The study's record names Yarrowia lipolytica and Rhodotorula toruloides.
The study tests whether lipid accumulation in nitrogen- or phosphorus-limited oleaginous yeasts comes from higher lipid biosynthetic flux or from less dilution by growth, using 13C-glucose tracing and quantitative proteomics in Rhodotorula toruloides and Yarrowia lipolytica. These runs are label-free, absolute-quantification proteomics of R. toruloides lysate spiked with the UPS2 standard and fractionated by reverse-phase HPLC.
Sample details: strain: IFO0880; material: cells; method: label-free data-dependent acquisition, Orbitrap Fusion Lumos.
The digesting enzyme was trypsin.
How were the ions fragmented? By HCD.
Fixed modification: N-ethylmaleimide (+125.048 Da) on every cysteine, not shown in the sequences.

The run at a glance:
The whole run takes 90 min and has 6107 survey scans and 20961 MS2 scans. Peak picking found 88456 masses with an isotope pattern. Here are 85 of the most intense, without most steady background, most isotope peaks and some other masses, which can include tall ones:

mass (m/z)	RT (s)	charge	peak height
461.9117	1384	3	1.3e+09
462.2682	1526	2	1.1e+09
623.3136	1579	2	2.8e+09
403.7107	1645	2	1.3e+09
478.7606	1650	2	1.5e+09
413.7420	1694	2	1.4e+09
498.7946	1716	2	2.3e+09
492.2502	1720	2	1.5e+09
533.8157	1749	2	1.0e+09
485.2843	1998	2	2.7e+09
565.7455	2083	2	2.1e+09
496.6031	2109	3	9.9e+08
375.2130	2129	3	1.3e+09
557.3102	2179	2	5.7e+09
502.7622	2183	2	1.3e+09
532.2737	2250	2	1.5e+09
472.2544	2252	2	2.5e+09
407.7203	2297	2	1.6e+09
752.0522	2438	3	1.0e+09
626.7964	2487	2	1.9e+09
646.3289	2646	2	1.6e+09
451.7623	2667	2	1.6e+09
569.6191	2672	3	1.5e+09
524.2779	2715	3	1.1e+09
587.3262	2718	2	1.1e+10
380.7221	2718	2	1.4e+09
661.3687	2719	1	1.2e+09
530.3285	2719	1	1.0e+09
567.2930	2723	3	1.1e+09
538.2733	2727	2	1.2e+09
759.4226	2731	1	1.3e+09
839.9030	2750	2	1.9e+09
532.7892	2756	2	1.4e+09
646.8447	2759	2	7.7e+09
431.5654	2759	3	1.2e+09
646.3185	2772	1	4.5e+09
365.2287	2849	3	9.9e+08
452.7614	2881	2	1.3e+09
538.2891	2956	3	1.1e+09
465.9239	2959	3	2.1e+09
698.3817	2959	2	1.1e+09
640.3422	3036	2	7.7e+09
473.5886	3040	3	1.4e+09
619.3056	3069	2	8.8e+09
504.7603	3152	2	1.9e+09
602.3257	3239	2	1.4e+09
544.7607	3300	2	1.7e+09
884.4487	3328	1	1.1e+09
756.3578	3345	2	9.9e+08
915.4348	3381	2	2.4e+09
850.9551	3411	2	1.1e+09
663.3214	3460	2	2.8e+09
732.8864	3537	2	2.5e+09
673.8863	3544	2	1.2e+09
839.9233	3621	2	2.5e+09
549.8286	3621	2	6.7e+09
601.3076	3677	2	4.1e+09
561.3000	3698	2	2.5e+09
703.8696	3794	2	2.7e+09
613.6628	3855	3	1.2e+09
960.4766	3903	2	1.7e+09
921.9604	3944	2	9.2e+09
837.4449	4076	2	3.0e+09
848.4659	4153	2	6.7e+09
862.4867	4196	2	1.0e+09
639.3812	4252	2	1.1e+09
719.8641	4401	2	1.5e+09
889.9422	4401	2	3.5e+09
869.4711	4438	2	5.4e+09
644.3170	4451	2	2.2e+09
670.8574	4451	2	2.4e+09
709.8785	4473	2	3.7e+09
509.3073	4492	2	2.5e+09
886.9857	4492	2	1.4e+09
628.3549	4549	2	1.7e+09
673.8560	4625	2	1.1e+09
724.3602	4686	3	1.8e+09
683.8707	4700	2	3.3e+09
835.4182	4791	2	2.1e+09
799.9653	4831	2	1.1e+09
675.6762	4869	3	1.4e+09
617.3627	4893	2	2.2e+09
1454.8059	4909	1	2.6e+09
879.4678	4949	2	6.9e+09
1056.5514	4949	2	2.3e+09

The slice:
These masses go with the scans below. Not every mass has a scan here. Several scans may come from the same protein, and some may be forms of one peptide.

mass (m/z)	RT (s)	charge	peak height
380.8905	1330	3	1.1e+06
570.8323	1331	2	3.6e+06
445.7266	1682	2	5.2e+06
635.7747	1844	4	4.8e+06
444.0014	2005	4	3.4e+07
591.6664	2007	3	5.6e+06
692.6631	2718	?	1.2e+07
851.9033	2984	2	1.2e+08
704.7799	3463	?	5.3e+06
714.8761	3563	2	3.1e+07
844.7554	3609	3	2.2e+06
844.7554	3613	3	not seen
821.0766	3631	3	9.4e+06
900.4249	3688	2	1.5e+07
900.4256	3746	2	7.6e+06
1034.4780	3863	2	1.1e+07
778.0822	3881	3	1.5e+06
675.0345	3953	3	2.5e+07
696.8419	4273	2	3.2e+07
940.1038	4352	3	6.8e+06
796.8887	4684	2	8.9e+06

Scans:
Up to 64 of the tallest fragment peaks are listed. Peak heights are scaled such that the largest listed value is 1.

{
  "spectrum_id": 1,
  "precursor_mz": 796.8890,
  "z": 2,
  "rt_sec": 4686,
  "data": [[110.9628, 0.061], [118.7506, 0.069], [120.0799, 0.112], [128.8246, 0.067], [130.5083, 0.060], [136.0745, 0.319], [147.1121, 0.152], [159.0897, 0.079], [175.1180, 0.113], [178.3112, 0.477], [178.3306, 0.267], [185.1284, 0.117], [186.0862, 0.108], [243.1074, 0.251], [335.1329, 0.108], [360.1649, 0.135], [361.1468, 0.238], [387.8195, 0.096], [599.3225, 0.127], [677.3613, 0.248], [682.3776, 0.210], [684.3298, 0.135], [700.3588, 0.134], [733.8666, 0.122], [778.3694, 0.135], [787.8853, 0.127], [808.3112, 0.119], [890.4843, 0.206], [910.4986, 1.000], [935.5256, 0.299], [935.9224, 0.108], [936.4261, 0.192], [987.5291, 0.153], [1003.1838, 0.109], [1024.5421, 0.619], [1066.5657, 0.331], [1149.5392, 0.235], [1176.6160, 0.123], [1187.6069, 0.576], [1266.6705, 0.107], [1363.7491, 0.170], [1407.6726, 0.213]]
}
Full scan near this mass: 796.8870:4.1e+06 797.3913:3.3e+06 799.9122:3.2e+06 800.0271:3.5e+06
Hits:
1. ANGYYNPLTYFAAK (99%)
Protein: BY PROTMAP: gi|472588366|gb|EMS25838.1| ABC transporter [Rhodosporidium toruloides NP11] gi|647396157|emb|CDR38180.1| RHTO0S03e05226g1_1 [Rhodosporidium toruloides] (FGENESH: predicted gene_1.652, A0A0K3CCD0)
Peaks accounted for: [(120.0799, "imm F"), (136.0745, "imm Y"), (147.1121, "y1"), (186.0862, "b2"), (243.1074, "b3"), (335.1329, "int NGY"), (700.3588, "y6"), (787.8853, "precursor-H2O²⁺"), (910.4986, "y8"), (1024.5421, "y9"), (1187.6069, "y10")]

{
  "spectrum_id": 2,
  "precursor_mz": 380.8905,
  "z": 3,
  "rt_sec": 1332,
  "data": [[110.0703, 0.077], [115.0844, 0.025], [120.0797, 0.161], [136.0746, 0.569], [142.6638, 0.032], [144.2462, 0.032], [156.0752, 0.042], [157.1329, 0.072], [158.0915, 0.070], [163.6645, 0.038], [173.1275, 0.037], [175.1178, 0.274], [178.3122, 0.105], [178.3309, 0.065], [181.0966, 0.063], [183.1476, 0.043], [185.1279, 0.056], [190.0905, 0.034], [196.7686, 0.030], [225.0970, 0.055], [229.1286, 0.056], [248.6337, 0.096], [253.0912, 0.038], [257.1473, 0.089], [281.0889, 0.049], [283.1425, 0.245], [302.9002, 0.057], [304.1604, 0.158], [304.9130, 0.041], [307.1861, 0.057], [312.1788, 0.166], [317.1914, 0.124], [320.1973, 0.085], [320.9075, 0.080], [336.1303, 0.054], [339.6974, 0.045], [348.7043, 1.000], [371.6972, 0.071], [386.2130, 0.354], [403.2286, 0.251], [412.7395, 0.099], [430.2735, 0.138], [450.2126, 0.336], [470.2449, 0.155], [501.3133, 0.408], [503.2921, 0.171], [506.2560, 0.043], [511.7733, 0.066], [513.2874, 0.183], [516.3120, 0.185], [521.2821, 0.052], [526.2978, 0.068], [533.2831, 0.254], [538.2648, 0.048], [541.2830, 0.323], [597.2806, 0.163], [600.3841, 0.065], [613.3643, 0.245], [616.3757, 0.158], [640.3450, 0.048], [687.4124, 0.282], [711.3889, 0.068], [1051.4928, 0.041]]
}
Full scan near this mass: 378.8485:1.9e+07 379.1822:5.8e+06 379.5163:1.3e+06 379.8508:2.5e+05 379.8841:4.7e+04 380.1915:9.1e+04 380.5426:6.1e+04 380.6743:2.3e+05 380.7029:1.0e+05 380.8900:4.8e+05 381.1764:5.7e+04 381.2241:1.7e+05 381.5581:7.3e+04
Hits:
1. ARQNAVALAAR (99%)
Protein: RHTO0S08e09142g1_1 (RHTO0S_08e09142g, A0A061B7Y9)
Peaks accounted for: [(158.0915, "y1-NH3"), (175.1178, "y1"), (229.1286, "y2-NH3"), (317.1914, "y3"), (412.7395, "b8²⁺"), (430.2735, "y4"), (470.2449, "b4"), (501.3133, "y5"), (513.2874, "a5"), (541.2830, "b5"), (600.3841, "y6"), (640.3450, "b6"), (711.3889, "b7")]

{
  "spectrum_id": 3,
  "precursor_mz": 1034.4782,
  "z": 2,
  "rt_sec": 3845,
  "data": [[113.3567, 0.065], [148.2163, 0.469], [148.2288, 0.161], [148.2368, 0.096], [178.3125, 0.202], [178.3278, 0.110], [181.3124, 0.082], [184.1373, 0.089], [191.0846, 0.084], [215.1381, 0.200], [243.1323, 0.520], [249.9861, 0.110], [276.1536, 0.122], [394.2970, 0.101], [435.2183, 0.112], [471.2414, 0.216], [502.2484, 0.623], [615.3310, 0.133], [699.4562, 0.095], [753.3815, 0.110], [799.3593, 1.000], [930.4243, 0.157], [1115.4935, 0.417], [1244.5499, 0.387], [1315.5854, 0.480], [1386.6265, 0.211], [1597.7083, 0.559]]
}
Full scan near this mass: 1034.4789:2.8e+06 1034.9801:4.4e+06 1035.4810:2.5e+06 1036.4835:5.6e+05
Hits:
1. LELDPNAAEGQSCLPEEK (99%)
Protein: Proteophosphoglycan 5 (AAT19DRAFT_10335, A0A2T0A0E3)
Peaks accounted for: [(215.1381, "a2"), (243.1323, "b2"), (276.1536, "y2"), (471.2414, "b4"), (502.2484, "y4"), (615.3310, "y5"), (753.3815, "b7"), (799.3593, "y14²⁺"), (930.4243, "y7"), (1115.4935, "y9"), (1244.5499, "y10"), (1315.5854, "y11"), (1386.6265, "y12"), (1597.7083, "y14")]

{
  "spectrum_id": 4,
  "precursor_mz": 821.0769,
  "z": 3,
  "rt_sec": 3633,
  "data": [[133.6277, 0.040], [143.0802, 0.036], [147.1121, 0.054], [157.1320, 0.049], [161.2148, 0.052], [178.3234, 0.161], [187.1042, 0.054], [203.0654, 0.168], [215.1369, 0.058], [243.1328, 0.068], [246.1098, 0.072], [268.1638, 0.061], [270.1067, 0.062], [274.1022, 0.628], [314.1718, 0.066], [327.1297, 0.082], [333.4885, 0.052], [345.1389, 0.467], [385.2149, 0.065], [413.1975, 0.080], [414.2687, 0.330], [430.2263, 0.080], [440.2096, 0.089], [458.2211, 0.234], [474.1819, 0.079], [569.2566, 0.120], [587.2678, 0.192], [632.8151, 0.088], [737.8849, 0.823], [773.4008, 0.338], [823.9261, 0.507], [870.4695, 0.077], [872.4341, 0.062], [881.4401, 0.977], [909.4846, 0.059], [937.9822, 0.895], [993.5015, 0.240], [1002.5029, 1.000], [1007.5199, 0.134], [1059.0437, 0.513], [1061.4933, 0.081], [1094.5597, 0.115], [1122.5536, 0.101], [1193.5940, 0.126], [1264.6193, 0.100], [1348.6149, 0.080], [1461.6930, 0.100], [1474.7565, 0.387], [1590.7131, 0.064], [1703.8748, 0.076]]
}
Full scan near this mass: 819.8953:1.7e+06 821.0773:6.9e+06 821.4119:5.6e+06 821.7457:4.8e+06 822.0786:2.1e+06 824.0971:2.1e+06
Hits:
1. SDAALEIDTAPLAADHANEAAPAVK (99%)
Protein: BY PROTMAP: gi|342320997|gb|EGU12935.1| Rnp24p [Rhodotorula glutinis ATCC 204091] (FGENESH: predicted gene_5.437, A0A0K3CIH6)
Peaks accounted for: [(143.0802, "int AA"), (147.1121, "y1"), (203.0654, "b2"), (215.1369, "int LE-CO"), (243.1328, "int LE"), (246.1098, "a3"), (268.1638, "int PAV"), (274.1022, "b3"), (314.1718, "int ALE"), (327.1297, "b4-H2O"), (345.1389, "b4"), (414.2687, "y4"), (430.2263, "a5"), (440.2096, "b5-H2O"), (458.2211, "b5"), (569.2566, "b6-H2O"), (587.2678, "b6"), (632.8151, "y13²⁺"), (737.8849, "y15²⁺"), (773.4008, "y16²⁺"), (823.9261, "y17²⁺"), (870.4695, "y9"), (872.4341, "y18-H2O²⁺"), (881.4401, "y18²⁺"), (937.9822, "y19²⁺"), (993.5015, "y20-H2O²⁺"), (1002.5029, "y20²⁺"), (1007.5199, "y10"), (1059.0437, "y21²⁺"), (1094.5597, "y22²⁺"), (1122.5536, "y11"), (1193.5940, "y12"), (1264.6193, "y13"), (1474.7565, "y15")]

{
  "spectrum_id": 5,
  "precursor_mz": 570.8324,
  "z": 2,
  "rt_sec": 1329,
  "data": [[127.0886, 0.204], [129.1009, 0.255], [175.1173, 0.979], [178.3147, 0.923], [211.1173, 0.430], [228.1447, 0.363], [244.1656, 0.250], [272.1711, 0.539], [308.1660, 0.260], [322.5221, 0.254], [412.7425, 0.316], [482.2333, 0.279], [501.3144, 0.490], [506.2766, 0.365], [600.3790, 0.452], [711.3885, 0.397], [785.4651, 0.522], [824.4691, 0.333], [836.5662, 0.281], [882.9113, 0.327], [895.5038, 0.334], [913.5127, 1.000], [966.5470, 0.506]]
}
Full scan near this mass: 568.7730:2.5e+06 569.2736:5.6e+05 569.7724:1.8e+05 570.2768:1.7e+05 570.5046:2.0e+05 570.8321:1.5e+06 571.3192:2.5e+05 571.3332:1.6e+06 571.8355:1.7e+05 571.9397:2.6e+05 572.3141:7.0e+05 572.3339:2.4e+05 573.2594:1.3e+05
The same neutral mass as scan 2, at another charge and at about the same time. Shared peaks include that scan's b7, b8²⁺, y1, y5 and y6.
Hits:
1. ARQNAVALAAR (99%)
Protein: RHTO0S08e09142g1_1 (RHTO0S_08e09142g, A0A061B7Y9)
Peaks accounted for: [(175.1173, "y1"), (211.1173, "b2-NH3"), (228.1447, "b2"), (412.7425, "b8²⁺"), (501.3144, "y5"), (600.3790, "y6"), (711.3885, "b7"), (785.4651, "y8"), (824.4691, "b8"), (895.5038, "b9"), (913.5127, "y9"), (966.5470, "b10")]

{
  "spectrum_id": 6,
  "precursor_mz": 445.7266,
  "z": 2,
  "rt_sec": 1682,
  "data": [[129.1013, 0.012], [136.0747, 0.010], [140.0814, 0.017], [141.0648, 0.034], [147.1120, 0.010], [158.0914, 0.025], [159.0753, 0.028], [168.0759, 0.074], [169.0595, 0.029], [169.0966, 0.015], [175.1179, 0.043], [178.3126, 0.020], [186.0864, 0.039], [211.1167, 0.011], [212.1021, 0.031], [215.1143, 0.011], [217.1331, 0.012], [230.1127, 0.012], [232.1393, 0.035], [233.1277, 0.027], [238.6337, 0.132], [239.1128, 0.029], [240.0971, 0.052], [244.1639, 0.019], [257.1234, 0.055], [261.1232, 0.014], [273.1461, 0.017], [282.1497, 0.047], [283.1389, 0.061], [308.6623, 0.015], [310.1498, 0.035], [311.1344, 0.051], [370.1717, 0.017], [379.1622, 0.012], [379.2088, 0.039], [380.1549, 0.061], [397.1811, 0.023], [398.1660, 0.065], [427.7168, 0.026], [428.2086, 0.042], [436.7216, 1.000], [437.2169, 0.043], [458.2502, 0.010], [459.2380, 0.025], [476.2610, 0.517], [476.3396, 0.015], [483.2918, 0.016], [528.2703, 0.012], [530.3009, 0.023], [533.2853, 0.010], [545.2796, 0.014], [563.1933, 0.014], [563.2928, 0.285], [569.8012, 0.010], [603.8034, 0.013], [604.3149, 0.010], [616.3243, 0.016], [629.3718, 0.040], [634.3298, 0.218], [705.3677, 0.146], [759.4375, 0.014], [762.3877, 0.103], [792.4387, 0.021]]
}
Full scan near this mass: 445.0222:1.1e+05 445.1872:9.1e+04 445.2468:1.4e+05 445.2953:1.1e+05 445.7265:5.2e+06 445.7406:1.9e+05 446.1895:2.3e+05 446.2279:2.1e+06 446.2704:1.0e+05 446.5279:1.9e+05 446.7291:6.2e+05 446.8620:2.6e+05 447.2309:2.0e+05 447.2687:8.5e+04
Hits:
1. QGAASPFGR (99%)
Protein: BY PROTMAP: gi|342321297|gb|EGU13231.1| putative Transporter [Rhodotorula glutinis ATCC 204091] (FGENESH: predicted gene_9.355, A0A0K3CJN8)
Peaks accounted for: [(141.0648, "int AS-H2O"), (158.0914, "a2"), (159.0753, "int AS"), (168.0759, "b2-H2O"), (169.0595, "b2-NH3"), (175.1179, "y1"), (186.0864, "b2"), (212.1021, "int AAS-H2O"), (215.1143, "y2-NH3"), (230.1127, "int AAS"), (232.1393, "y2"), (238.6337, "y4²⁺"), (239.1128, "b3-H2O"), (240.0971, "b3-NH3"), (257.1234, "b3"), (273.1461, "y5-H2O²⁺"), (282.1497, "y5²⁺"), (308.6623, "y6-H2O²⁺"), (310.1498, "b4-H2O"), (311.1344, "b4-NH3"), (379.2088, "y3"), (397.1811, "b5-H2O"), (398.1660, "b5-NH3"), (436.7216, "precursor-H2O²⁺"), (437.2169, "precursor-NH3²⁺"), (458.2502, "y4-H2O"), (459.2380, "y4-NH3"), (476.2610, "y4"), (545.2796, "y5-H2O"), (563.2928, "y5"), (616.3243, "y6-H2O"), (634.3298, "y6"), (705.3677, "y7"), (762.3877, "y8")]

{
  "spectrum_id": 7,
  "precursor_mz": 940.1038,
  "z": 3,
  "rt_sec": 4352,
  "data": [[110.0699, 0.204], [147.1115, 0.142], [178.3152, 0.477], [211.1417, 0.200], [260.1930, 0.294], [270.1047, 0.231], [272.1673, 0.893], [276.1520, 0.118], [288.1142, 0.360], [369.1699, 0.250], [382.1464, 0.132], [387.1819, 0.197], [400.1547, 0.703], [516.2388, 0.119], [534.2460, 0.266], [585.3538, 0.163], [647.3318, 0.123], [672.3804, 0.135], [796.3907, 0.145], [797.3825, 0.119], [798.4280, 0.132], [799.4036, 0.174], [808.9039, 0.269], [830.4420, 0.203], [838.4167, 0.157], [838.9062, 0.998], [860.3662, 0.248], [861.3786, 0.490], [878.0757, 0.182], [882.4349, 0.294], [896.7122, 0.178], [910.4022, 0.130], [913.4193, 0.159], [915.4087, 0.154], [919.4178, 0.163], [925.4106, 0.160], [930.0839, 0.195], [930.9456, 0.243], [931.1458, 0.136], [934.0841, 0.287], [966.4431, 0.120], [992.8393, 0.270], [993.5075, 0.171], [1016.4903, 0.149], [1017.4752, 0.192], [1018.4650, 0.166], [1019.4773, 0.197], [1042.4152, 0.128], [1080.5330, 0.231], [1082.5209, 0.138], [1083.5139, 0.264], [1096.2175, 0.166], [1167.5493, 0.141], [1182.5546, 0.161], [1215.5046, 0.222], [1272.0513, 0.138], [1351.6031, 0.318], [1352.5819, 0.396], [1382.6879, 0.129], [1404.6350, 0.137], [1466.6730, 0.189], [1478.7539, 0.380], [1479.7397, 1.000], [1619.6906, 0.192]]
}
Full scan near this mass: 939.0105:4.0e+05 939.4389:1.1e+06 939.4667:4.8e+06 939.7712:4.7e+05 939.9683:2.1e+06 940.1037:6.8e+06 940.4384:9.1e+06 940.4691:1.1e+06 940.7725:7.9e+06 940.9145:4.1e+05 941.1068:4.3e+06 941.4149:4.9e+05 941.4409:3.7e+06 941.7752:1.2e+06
Hits: unidentified

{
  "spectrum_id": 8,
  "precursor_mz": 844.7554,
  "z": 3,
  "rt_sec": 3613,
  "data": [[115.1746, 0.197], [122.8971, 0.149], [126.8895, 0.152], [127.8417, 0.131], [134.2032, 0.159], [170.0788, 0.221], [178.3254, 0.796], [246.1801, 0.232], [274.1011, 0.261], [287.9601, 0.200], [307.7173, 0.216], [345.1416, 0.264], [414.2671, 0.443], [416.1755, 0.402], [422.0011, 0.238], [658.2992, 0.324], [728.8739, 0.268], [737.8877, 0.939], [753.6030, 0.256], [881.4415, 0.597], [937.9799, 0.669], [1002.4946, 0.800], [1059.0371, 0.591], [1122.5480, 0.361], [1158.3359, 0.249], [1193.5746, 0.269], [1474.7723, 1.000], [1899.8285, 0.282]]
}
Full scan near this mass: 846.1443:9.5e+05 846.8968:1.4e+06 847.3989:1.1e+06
Relative to scan 4, the neutral mass is about 71.04 Da heavier. Recurring here: that scan's y11, y12, y15, y15²⁺, y18²⁺, y19²⁺, y20²⁺ and y21²⁺. Shifted by that mass: that scan's b2 to 274.1011 (b3 here), b3 to 345.1416 (b4 here), b4 to 416.1755 (b5 here), b6 to 658.2992 (b7 here).
Hits:
1. ASDAALEIDTAPLAADHANEAAPAVK (90%)
Protein: BY PROTMAP: gi|342320997|gb|EGU12935.1| Rnp24p [Rhodotorula glutinis ATCC 204091] (FGENESH: predicted gene_5.437, A0A0K3CIH6)
Peaks accounted for: [(246.1801, "y2"), (274.1011, "b3"), (345.1416, "b4"), (414.2671, "y4"), (416.1755, "b5"), (658.2992, "b7"), (728.8739, "y15-H2O²⁺"), (737.8877, "y15²⁺"), (881.4415, "y18²⁺"), (937.9799, "y19²⁺"), (1002.4946, "y20²⁺"), (1059.0371, "y21²⁺"), (1122.5480, "y11"), (1193.5746, "y12"), (1474.7723, "y15")]

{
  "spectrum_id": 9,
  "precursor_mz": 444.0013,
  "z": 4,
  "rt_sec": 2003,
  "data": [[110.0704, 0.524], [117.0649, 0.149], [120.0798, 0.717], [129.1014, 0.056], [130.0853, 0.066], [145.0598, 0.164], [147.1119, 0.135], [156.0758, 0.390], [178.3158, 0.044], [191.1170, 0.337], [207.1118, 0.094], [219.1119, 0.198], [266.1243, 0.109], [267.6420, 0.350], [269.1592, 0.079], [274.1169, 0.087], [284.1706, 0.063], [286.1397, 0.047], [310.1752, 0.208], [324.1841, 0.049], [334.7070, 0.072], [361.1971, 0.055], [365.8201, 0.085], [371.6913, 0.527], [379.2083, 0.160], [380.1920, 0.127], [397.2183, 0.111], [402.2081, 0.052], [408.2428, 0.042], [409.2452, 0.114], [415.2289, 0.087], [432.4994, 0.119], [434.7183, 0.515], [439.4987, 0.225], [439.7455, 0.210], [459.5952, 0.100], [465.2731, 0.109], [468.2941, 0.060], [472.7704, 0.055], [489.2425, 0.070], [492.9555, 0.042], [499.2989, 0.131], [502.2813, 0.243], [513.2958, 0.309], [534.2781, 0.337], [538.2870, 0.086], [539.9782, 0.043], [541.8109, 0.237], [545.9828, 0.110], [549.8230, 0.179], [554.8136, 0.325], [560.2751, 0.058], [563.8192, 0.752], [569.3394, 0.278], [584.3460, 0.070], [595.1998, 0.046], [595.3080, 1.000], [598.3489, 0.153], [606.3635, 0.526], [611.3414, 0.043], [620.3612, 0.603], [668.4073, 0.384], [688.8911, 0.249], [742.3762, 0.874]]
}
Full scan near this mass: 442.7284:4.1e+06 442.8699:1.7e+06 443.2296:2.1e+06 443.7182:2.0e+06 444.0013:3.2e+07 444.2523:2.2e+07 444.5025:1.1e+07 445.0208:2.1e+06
Hits:
1. RSGTSALRPVTIHQLH (99%)
Protein: Mini-chromosome maintenance complex-binding protein (Rt10032_c16g5595, A0A511KMH3)
Peaks accounted for: [(110.0704, "imm H"), (117.0649, "int SG-CO"), (145.0598, "int SG"), (156.0758, "y1"), (266.1243, "int HQ"), (267.6420, "y4²⁺"), (269.1592, "y2"), (324.1841, "y5²⁺"), (379.2083, "y3-H2O"), (380.1920, "y3-NH3"), (397.2183, "y3"), (402.2081, "b4"), (415.2289, "b8²⁺"), (439.4987, "precursor-H2O⁴⁺"), (439.7455, "precursor-NH3⁴⁺"), (459.5952, "b13³⁺"), (472.7704, "y8²⁺"), (489.2425, "b5"), (502.2813, "b14³⁺"), (513.2958, "b10²⁺"), (534.2781, "y4"), (539.9782, "b15³⁺"), (541.8109, "y9-H2O²⁺"), (554.8136, "b11-H2O²⁺"), (560.2751, "b6"), (563.8192, "b11²⁺"), (598.3489, "y10-H2O²⁺"), (620.3612, "b12²⁺"), (688.8911, "b13²⁺")]

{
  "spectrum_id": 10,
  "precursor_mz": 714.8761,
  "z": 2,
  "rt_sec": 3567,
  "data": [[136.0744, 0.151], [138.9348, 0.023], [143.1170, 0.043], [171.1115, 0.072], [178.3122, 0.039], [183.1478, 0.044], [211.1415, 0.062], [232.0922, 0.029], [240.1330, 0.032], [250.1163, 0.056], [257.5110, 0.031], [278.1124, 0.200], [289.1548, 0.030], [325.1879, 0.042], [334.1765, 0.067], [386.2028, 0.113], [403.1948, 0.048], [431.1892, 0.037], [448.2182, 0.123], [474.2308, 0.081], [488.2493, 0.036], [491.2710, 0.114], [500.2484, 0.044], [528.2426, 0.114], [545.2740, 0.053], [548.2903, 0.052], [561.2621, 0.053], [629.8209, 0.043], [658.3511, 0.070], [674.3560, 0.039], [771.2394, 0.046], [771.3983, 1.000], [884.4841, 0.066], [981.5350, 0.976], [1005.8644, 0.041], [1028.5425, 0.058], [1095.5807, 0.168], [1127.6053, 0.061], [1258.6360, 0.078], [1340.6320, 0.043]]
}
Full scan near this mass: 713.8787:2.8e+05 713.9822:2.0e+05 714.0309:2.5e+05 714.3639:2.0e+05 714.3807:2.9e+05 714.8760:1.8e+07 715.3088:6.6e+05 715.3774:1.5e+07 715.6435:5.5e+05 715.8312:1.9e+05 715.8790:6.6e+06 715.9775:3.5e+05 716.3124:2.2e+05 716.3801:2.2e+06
Hits:
1. VAYNPLPLSPSDR (99%)
Protein: Cytidine deaminase (FGENESH: predicted gene_9.9, A0A0K3CJH5)
Peaks accounted for: [(136.0744, "imm Y"), (143.1170, "a2"), (171.1115, "b2"), (250.1163, "int YN-CO"), (278.1124, "int YN"), (325.1879, "int NPL"), (334.1765, "b3"), (386.2028, "y7²⁺"), (431.1892, "b4-NH3"), (448.2182, "b4"), (474.2308, "y4"), (488.2493, "int YNPL"), (491.2710, "y9²⁺"), (528.2426, "b5-NH3"), (545.2740, "b5"), (548.2903, "y10²⁺"), (561.2621, "y5"), (629.8209, "y11²⁺"), (658.3511, "b6"), (674.3560, "y6"), (771.3983, "y7"), (884.4841, "y8"), (981.5350, "y9"), (1095.5807, "y10"), (1258.6360, "y11")]

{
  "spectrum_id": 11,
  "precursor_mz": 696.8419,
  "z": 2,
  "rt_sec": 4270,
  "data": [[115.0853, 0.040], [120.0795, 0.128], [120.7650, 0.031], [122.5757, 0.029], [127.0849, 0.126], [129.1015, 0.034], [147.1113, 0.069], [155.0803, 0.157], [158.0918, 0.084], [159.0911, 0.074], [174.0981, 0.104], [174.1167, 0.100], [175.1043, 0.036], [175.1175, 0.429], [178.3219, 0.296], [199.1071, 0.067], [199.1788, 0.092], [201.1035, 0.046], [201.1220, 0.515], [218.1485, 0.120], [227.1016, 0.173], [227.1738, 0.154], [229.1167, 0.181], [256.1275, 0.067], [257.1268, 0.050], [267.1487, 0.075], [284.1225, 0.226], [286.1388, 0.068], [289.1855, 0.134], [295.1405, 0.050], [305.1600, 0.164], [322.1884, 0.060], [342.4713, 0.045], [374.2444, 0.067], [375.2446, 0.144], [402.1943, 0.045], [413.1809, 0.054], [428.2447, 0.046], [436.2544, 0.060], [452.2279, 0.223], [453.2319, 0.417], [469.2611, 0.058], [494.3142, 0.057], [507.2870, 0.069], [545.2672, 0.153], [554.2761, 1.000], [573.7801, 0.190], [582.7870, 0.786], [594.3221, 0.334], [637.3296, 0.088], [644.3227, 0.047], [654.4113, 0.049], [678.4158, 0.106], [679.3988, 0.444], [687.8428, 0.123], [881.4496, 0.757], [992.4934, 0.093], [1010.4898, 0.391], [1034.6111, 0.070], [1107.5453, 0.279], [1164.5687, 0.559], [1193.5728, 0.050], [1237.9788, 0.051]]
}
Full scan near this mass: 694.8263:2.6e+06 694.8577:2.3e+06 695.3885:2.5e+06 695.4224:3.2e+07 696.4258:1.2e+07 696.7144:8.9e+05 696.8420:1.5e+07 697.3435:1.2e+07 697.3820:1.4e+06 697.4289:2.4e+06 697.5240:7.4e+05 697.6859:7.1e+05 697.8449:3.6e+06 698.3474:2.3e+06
Hits:
1. DLGPEWTSAFAAK (99%)
Protein: Proteophosphoglycan 5 (AAT19DRAFT_10335, A0A2T0A0E3)
Peaks accounted for: [(120.0795, "imm F"), (127.0849, "int GP-CO"), (129.1015, "y1-H2O"), (147.1113, "y1"), (155.0803, "int GP"), (159.0911, "imm W"), (199.1071, "int PE-CO"), (201.1220, "a2"), (218.1485, "y2"), (227.1016, "int PE"), (229.1167, "b2"), (284.1225, "int GPE"), (286.1388, "b3"), (289.1855, "y3"), (413.1809, "int PEW"), (436.2544, "y4"), (507.2870, "y5"), (545.2672, "y10-H2O²⁺"), (554.2761, "y10²⁺"), (573.7801, "y11-H2O²⁺"), (582.7870, "y11²⁺"), (594.3221, "y6"), (687.8428, "precursor-H2O²⁺"), (881.4496, "y8"), (992.4934, "y9-H2O"), (1010.4898, "y9"), (1107.5453, "y10"), (1164.5687, "y11")]

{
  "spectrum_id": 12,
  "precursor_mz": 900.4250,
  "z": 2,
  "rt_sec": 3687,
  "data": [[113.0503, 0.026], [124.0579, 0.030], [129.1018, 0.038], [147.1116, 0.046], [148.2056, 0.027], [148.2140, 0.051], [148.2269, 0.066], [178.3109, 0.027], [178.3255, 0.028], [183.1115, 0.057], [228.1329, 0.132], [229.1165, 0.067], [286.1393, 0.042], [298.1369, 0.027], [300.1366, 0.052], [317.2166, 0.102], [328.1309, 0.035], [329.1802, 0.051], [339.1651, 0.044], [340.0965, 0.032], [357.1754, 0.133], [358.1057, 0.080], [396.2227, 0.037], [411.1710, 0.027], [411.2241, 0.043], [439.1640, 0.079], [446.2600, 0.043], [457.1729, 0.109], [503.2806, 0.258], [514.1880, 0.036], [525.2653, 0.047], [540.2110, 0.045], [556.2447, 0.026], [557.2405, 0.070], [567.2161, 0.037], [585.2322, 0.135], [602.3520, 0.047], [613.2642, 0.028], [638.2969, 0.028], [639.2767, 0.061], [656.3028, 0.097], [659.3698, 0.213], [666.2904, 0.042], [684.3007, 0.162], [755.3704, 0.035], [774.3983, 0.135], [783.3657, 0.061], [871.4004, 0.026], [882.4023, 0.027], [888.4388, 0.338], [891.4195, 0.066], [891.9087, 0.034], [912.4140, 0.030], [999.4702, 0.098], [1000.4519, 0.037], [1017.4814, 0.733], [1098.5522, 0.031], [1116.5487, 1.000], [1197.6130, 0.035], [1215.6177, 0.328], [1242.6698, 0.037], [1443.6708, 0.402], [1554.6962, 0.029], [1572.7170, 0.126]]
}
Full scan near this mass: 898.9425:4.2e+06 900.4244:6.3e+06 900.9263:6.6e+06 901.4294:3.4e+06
Hits:
1. AGVECVVENDGVGEGLK (99%)
Protein: BY PROTMAP: gi|647402285|emb|CDR48567.1| RHTO0S18e02960g1_1 [Rhodosporidium toruloides] (FGENESH: predicted gene_4.17, A0A0K3CCW3)
Peaks accounted for: [(129.1018, "y1-H2O"), (147.1116, "y1"), (228.1329, "b3"), (229.1165, "int VE"), (286.1393, "int GVE"), (300.1366, "int CV-CO"), (317.2166, "y3"), (328.1309, "int CV"), (329.1802, "a4"), (339.1651, "b4-H2O"), (340.0965, "int EC-H2O"), (357.1754, "b4"), (358.1057, "int EC"), (439.1640, "int VEC-H2O"), (446.2600, "y4"), (457.1729, "int VEC"), (503.2806, "y5"), (556.2447, "int VECV"), (557.2405, "a5"), (567.2161, "b5-H2O"), (585.2322, "b5"), (602.3520, "y6"), (656.3028, "a6"), (659.3698, "y7"), (666.2904, "b6-H2O"), (684.3007, "b6"), (755.3704, "a7"), (774.3983, "y8"), (783.3657, "b7"), (888.4388, "y9"), (891.4195, "precursor-H2O²⁺"), (891.9087, "precursor-NH3²⁺"), (912.4140, "b8"), (999.4702, "y10-H2O"), (1000.4519, "y10-NH3"), (1017.4814, "y10"), (1116.5487, "y11"), (1197.6130, "y12-H2O"), (1215.6177, "y12"), (1443.6708, "y13"), (1554.6962, "y14-H2O"), (1572.7170, "y14")]

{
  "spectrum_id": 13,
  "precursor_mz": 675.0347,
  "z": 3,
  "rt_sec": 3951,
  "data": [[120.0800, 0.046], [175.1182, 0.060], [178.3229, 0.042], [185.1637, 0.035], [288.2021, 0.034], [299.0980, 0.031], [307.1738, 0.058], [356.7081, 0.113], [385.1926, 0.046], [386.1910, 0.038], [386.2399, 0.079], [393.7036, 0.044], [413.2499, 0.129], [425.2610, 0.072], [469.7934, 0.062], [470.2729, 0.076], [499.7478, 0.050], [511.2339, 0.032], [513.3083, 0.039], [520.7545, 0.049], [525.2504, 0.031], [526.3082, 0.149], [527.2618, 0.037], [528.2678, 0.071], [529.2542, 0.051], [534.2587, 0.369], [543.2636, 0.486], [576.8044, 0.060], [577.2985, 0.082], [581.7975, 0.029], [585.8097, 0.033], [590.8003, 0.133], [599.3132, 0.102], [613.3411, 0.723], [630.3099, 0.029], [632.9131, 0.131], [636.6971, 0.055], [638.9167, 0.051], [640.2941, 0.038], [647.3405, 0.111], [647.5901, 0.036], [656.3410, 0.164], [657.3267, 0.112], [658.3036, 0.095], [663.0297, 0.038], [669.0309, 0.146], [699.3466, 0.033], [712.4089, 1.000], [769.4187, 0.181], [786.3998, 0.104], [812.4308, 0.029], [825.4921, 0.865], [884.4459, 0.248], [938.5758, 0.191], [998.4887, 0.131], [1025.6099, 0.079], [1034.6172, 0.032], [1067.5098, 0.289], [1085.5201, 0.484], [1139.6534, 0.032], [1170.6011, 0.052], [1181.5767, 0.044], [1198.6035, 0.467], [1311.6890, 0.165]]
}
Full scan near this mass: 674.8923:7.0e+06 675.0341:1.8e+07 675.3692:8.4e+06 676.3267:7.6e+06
Hits:
1. DRVVEGLDNSLLVSTHLR (99%)
Protein: BY PROTMAP: gi|342319784|gb|EGU11730.1| Vitellogenin [Rhodotorula glutinis ATCC 204091] (FGENESH: predicted gene_4.35, A0A0K3CBZ6)
Peaks accounted for: [(175.1182, "y1"), (288.2021, "y2"), (307.1738, "y5²⁺"), (356.7081, "y6²⁺"), (413.2499, "y7²⁺"), (425.2610, "y3"), (469.7934, "y8²⁺"), (470.2729, "b4"), (499.7478, "b9²⁺"), (513.3083, "y9²⁺"), (526.3082, "y4"), (534.2587, "b10-H2O²⁺"), (543.2636, "b10²⁺"), (590.8003, "b11-H2O²⁺"), (599.3132, "b5"), (613.3411, "y5"), (636.6971, "y17³⁺"), (647.3405, "b12-H2O²⁺"), (656.3410, "b6"), (669.0309, "precursor-H2O³⁺"), (712.4089, "y6"), (769.4187, "b7"), (825.4921, "y7"), (884.4459, "b8"), (938.5758, "y8"), (998.4887, "b9"), (1025.6099, "y9"), (1067.5098, "b10-H2O"), (1085.5201, "b10"), (1139.6534, "y10"), (1181.5767, "b11-NH3"), (1198.6035, "b11"), (1311.6890, "b12")]

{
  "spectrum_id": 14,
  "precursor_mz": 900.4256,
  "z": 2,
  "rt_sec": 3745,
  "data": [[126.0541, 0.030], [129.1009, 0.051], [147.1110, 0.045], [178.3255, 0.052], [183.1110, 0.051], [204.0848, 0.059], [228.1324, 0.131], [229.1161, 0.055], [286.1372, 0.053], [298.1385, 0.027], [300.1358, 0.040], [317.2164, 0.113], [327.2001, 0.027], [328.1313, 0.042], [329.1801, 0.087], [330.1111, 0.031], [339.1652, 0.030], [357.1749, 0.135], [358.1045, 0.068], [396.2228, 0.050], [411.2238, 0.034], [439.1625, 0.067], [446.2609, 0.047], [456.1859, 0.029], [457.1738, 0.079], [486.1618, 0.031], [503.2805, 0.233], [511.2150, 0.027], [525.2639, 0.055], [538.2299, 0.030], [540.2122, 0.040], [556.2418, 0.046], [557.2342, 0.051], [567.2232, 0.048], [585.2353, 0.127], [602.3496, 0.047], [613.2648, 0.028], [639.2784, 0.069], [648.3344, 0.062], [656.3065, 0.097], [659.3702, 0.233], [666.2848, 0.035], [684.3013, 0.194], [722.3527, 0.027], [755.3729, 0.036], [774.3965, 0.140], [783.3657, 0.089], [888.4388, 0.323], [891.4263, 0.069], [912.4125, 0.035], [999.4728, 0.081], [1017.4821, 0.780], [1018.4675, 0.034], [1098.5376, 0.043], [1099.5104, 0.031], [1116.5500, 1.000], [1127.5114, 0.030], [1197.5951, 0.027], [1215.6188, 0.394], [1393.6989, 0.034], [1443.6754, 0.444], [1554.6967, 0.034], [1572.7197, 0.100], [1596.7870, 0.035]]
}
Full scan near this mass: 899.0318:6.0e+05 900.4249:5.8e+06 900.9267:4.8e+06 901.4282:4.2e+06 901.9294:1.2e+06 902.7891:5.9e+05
Same precursor as scan 12. Recurring here: scan 12's y7, y8, y9, y10, y11, y12, y13 and y14.
Hits:
1. AGVECVVENDGVGEGLK (99%)
Protein: BY PROTMAP: gi|647402285|emb|CDR48567.1| RHTO0S18e02960g1_1 [Rhodosporidium toruloides] (FGENESH: predicted gene_4.17, A0A0K3CCW3)
Peaks accounted for: [(129.1009, "y1-H2O"), (147.1110, "y1"), (228.1324, "b3"), (229.1161, "int VE"), (286.1372, "int GVE"), (300.1358, "int CV-CO"), (317.2164, "y3"), (328.1313, "int CV"), (329.1801, "a4"), (330.1111, "int EC-CO"), (339.1652, "b4-H2O"), (357.1749, "b4"), (358.1045, "int EC"), (439.1625, "int VEC-H2O"), (446.2609, "y4"), (457.1738, "int VEC"), (503.2805, "y5"), (556.2418, "int VECV"), (557.2342, "a5"), (567.2232, "b5-H2O"), (585.2353, "b5"), (602.3496, "y6"), (656.3065, "a6"), (659.3702, "y7"), (666.2848, "b6-H2O"), (684.3013, "b6"), (755.3729, "a7"), (774.3965, "y8"), (783.3657, "b7"), (888.4388, "y9"), (891.4263, "precursor-H2O²⁺"), (912.4125, "b8"), (999.4728, "y10-H2O"), (1017.4821, "y10"), (1098.5376, "y11-H2O"), (1116.5500, "y11"), (1197.5951, "y12-H2O"), (1215.6188, "y12"), (1443.6754, "y13"), (1554.6967, "y14-H2O"), (1572.7197, "y14")]

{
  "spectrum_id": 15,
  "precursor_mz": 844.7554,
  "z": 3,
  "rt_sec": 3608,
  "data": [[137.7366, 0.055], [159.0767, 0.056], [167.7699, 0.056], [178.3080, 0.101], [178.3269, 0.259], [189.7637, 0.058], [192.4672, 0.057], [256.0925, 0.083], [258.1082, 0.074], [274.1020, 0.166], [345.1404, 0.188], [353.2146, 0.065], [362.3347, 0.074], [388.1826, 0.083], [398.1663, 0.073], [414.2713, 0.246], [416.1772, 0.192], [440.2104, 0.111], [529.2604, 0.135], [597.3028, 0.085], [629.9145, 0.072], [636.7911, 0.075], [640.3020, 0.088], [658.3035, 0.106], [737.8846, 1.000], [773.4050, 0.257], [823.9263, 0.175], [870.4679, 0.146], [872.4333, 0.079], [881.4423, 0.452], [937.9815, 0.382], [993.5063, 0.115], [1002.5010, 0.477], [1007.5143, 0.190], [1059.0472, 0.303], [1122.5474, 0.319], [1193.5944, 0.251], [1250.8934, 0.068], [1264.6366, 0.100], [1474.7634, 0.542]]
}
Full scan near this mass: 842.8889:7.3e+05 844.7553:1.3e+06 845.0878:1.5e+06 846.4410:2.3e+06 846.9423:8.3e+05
Same precursor as scan 8 and at about the same time. Shared peaks include scan 8's y11, y12, y15, y15²⁺, y18²⁺, y19²⁺, y20²⁺ and y21²⁺.
Hits:
1. ASDAALEIDTAPLAADHANEAAPAVK (99%)
Protein: BY PROTMAP: gi|342320997|gb|EGU12935.1| Rnp24p [Rhodotorula glutinis ATCC 204091] (FGENESH: predicted gene_5.437, A0A0K3CIH6)
Peaks accounted for: [(159.0767, "b2"), (256.0925, "b3-H2O"), (258.1082, "int DAA"), (274.1020, "b3"), (345.1404, "b4"), (388.1826, "a5"), (398.1663, "b5-H2O"), (414.2713, "y4"), (416.1772, "b5"), (529.2604, "b6"), (597.3028, "y12²⁺"), (658.3035, "b7"), (737.8846, "y15²⁺"), (773.4050, "y16²⁺"), (823.9263, "y17²⁺"), (870.4679, "y9"), (872.4333, "y18-H2O²⁺"), (881.4423, "y18²⁺"), (937.9815, "y19²⁺"), (993.5063, "y20-H2O²⁺"), (1002.5010, "y20²⁺"), (1059.0472, "y21²⁺"), (1122.5474, "y11"), (1193.5944, "y12"), (1264.6366, "y13"), (1474.7634, "y15")]

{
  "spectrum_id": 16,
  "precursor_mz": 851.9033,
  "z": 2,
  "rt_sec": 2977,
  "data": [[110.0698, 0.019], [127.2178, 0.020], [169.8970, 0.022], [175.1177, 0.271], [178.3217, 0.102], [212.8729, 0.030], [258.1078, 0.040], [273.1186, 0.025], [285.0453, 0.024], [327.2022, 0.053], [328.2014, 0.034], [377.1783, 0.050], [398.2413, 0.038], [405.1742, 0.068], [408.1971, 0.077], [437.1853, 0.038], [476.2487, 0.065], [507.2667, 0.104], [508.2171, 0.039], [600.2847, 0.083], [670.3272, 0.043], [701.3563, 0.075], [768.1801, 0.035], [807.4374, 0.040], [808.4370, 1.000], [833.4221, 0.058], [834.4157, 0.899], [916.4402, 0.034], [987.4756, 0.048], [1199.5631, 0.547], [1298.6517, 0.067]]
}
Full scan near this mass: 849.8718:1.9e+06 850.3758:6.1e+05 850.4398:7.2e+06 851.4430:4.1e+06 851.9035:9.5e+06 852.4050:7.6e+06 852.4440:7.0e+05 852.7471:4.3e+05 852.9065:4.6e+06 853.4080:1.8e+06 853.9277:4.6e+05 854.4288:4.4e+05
Hits:
1. AEGFVPDASQPGIGSDR (99%)
Protein: BY PROTMAP: gi|647402285|emb|CDR48567.1| RHTO0S18e02960g1_1 [Rhodosporidium toruloides] (FGENESH: predicted gene_4.17, A0A0K3CCW3)
Peaks accounted for: [(175.1177, "y1"), (258.1078, "b3"), (273.1186, "y2-NH3"), (377.1783, "y3"), (405.1742, "b4"), (600.2847, "y12²⁺"), (701.3563, "y7"), (916.4402, "y9"), (987.4756, "y10"), (1199.5631, "y12"), (1298.6517, "y13")]

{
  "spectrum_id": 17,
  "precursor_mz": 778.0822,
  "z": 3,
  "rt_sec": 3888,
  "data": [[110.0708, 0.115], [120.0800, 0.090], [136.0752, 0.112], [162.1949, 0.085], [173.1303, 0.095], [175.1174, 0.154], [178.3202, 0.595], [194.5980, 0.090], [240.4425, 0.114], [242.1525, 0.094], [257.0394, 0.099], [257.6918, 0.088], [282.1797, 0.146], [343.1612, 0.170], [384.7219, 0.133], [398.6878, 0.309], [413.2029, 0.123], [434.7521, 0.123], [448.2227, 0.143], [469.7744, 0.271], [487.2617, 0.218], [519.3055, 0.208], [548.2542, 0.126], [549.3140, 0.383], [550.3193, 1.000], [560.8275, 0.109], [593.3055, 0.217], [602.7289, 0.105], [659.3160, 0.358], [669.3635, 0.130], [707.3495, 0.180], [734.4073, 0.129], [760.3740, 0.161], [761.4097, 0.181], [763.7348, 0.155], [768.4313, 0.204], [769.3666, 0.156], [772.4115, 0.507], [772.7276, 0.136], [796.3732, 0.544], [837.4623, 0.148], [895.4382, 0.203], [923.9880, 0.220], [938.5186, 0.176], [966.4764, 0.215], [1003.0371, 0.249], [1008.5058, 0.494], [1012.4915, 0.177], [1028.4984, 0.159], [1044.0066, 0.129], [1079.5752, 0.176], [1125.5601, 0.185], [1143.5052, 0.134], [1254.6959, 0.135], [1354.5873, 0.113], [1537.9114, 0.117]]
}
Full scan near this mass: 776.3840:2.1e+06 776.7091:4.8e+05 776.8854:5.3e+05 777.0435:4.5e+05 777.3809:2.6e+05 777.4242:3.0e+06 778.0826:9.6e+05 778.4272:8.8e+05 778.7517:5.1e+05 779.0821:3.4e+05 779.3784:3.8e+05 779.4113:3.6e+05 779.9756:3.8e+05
Hits:
1. RGTSVPAVVAVTDLAVHGDGTPGR (90%)
Protein: BY PROTMAP: gi|342321297|gb|EGU13231.1| putative Transporter [Rhodotorula glutinis ATCC 204091] (FGENESH: predicted gene_9.355, A0A0K3CJN8)
Peaks accounted for: [(110.0708, "imm H"), (175.1174, "y1"), (384.7219, "b8²⁺"), (398.6878, "y8²⁺"), (448.2227, "y9²⁺"), (469.7744, "b10²⁺"), (487.2617, "y5"), (519.3055, "b11²⁺"), (560.8275, "b12-H2O²⁺"), (659.3160, "y7"), (669.3635, "b7"), (768.4313, "b8"), (772.4115, "precursor-NH3³⁺"), (796.3732, "y8"), (837.4623, "b17²⁺"), (895.4382, "y9"), (966.4764, "y10"), (1079.5752, "y11")]

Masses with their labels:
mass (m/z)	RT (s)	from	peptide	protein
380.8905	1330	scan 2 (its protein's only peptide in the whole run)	ARQNAVALAAR	RHTO0S08e09142g1_1 (A0A061B7Y9) (rests on one peptide)
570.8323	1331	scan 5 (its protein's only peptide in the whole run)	ARQNAVALAAR	RHTO0S08e09142g1_1 (A0A061B7Y9) (rests on one peptide)
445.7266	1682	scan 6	QGAASPFGR	BY PROTMAP: gi|342321297|gb|EGU13231.1| putative Transporter [Rhodotorula glutinis ATCC 204091] (A0A0K3CJN8)
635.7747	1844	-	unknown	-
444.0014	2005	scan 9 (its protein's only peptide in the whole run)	RSGTSALRPVTIHQLH	Mini-chromosome maintenance complex-binding protein (A0A511KMH3) (rests on one peptide)
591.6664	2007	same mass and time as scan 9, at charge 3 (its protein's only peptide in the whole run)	RSGTSALRPVTIHQLH	Mini-chromosome maintenance complex-binding protein (A0A511KMH3) (rests on one peptide)
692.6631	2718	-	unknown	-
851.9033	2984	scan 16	AEGFVPDASQPGIGSDR	BY PROTMAP: gi|647402285|emb|CDR48567.1| RHTO0S18e02960g1_1 [Rhodosporidium toruloides] (A0A0K3CCW3)
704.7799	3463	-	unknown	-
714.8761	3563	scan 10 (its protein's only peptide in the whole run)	VAYNPLPLSPSDR	Cytidine deaminase (A0A0K3CJH5) (rests on one peptide)
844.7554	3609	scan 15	ASDAALEIDTAPLAADHANEAAPAVK	BY PROTMAP: gi|342320997|gb|EGU12935.1| Rnp24p [Rhodotorula glutinis ATCC 204091] (A0A0K3CIH6)
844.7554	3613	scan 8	ASDAALEIDTAPLAADHANEAAPAVK	BY PROTMAP: gi|342320997|gb|EGU12935.1| Rnp24p [Rhodotorula glutinis ATCC 204091] (A0A0K3CIH6)
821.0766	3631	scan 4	SDAALEIDTAPLAADHANEAAPAVK	BY PROTMAP: gi|342320997|gb|EGU12935.1| Rnp24p [Rhodotorula glutinis ATCC 204091] (A0A0K3CIH6)
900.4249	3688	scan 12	AGVECVVENDGVGEGLK	BY PROTMAP: gi|647402285|emb|CDR48567.1| RHTO0S18e02960g1_1 [Rhodosporidium toruloides] (A0A0K3CCW3)
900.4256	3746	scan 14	AGVECVVENDGVGEGLK	BY PROTMAP: gi|647402285|emb|CDR48567.1| RHTO0S18e02960g1_1 [Rhodosporidium toruloides] (A0A0K3CCW3)
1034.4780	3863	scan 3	LELDPNAAEGQSCLPEEK	Proteophosphoglycan 5 (A0A2T0A0E3)
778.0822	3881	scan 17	RGTSVPAVVAVTDLAVHGDGTPGR	BY PROTMAP: gi|342321297|gb|EGU13231.1| putative Transporter [Rhodotorula glutinis ATCC 204091] (A0A0K3CJN8)
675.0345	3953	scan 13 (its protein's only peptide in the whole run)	DRVVEGLDNSLLVSTHLR	BY PROTMAP: gi|342319784|gb|EGU11730.1| Vitellogenin [Rhodotorula glutinis ATCC 204091] (A0A0K3CBZ6) (rests on one peptide)
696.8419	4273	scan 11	DLGPEWTSAFAAK	Proteophosphoglycan 5 (A0A2T0A0E3)
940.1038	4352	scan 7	unknown	-
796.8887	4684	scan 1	ANGYYNPLTYFAAK	BY PROTMAP: gi|472588366|gb|EMS25838.1| ABC transporter [Rhodosporidium toruloides NP11] gi|647396157|emb|CDR38180.1| RHTO0S03e05226g1_1 [Rhodosporidium toruloides] (A0A0K3CCD0)

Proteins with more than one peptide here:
- Scans 3 and 11: 2 peptides of Proteophosphoglycan 5 (AAT19DRAFT_10335, A0A2T0A0E3). These scans cover residues 53-65 and 657-674 of its 964 residues.
- Scans 4, 8 and 15: 2 peptides of BY PROTMAP: gi|342320997|gb|EGU12935.1| Rnp24p [Rhodotorula glutinis ATCC 204091] (FGENESH: predicted gene_5.437, A0A0K3CIH6). These scans cover residues 2-27 of its 581 residues.
- Scans 6 and 17: 2 peptides of BY PROTMAP: gi|342321297|gb|EGU13231.1| putative Transporter [Rhodotorula glutinis ATCC 204091] (FGENESH: predicted gene_9.355, A0A0K3CJN8). These scans cover residues 419-442 and 1379-1387 of its 2200 residues.
- Scans 12, 14 and 16: 2 peptides of BY PROTMAP: gi|647402285|emb|CDR48567.1| RHTO0S18e02960g1_1 [Rhodosporidium toruloides] (FGENESH: predicted gene_4.17, A0A0K3CCW3). These scans cover residues 179-195 and 344-360 of its 630 residues.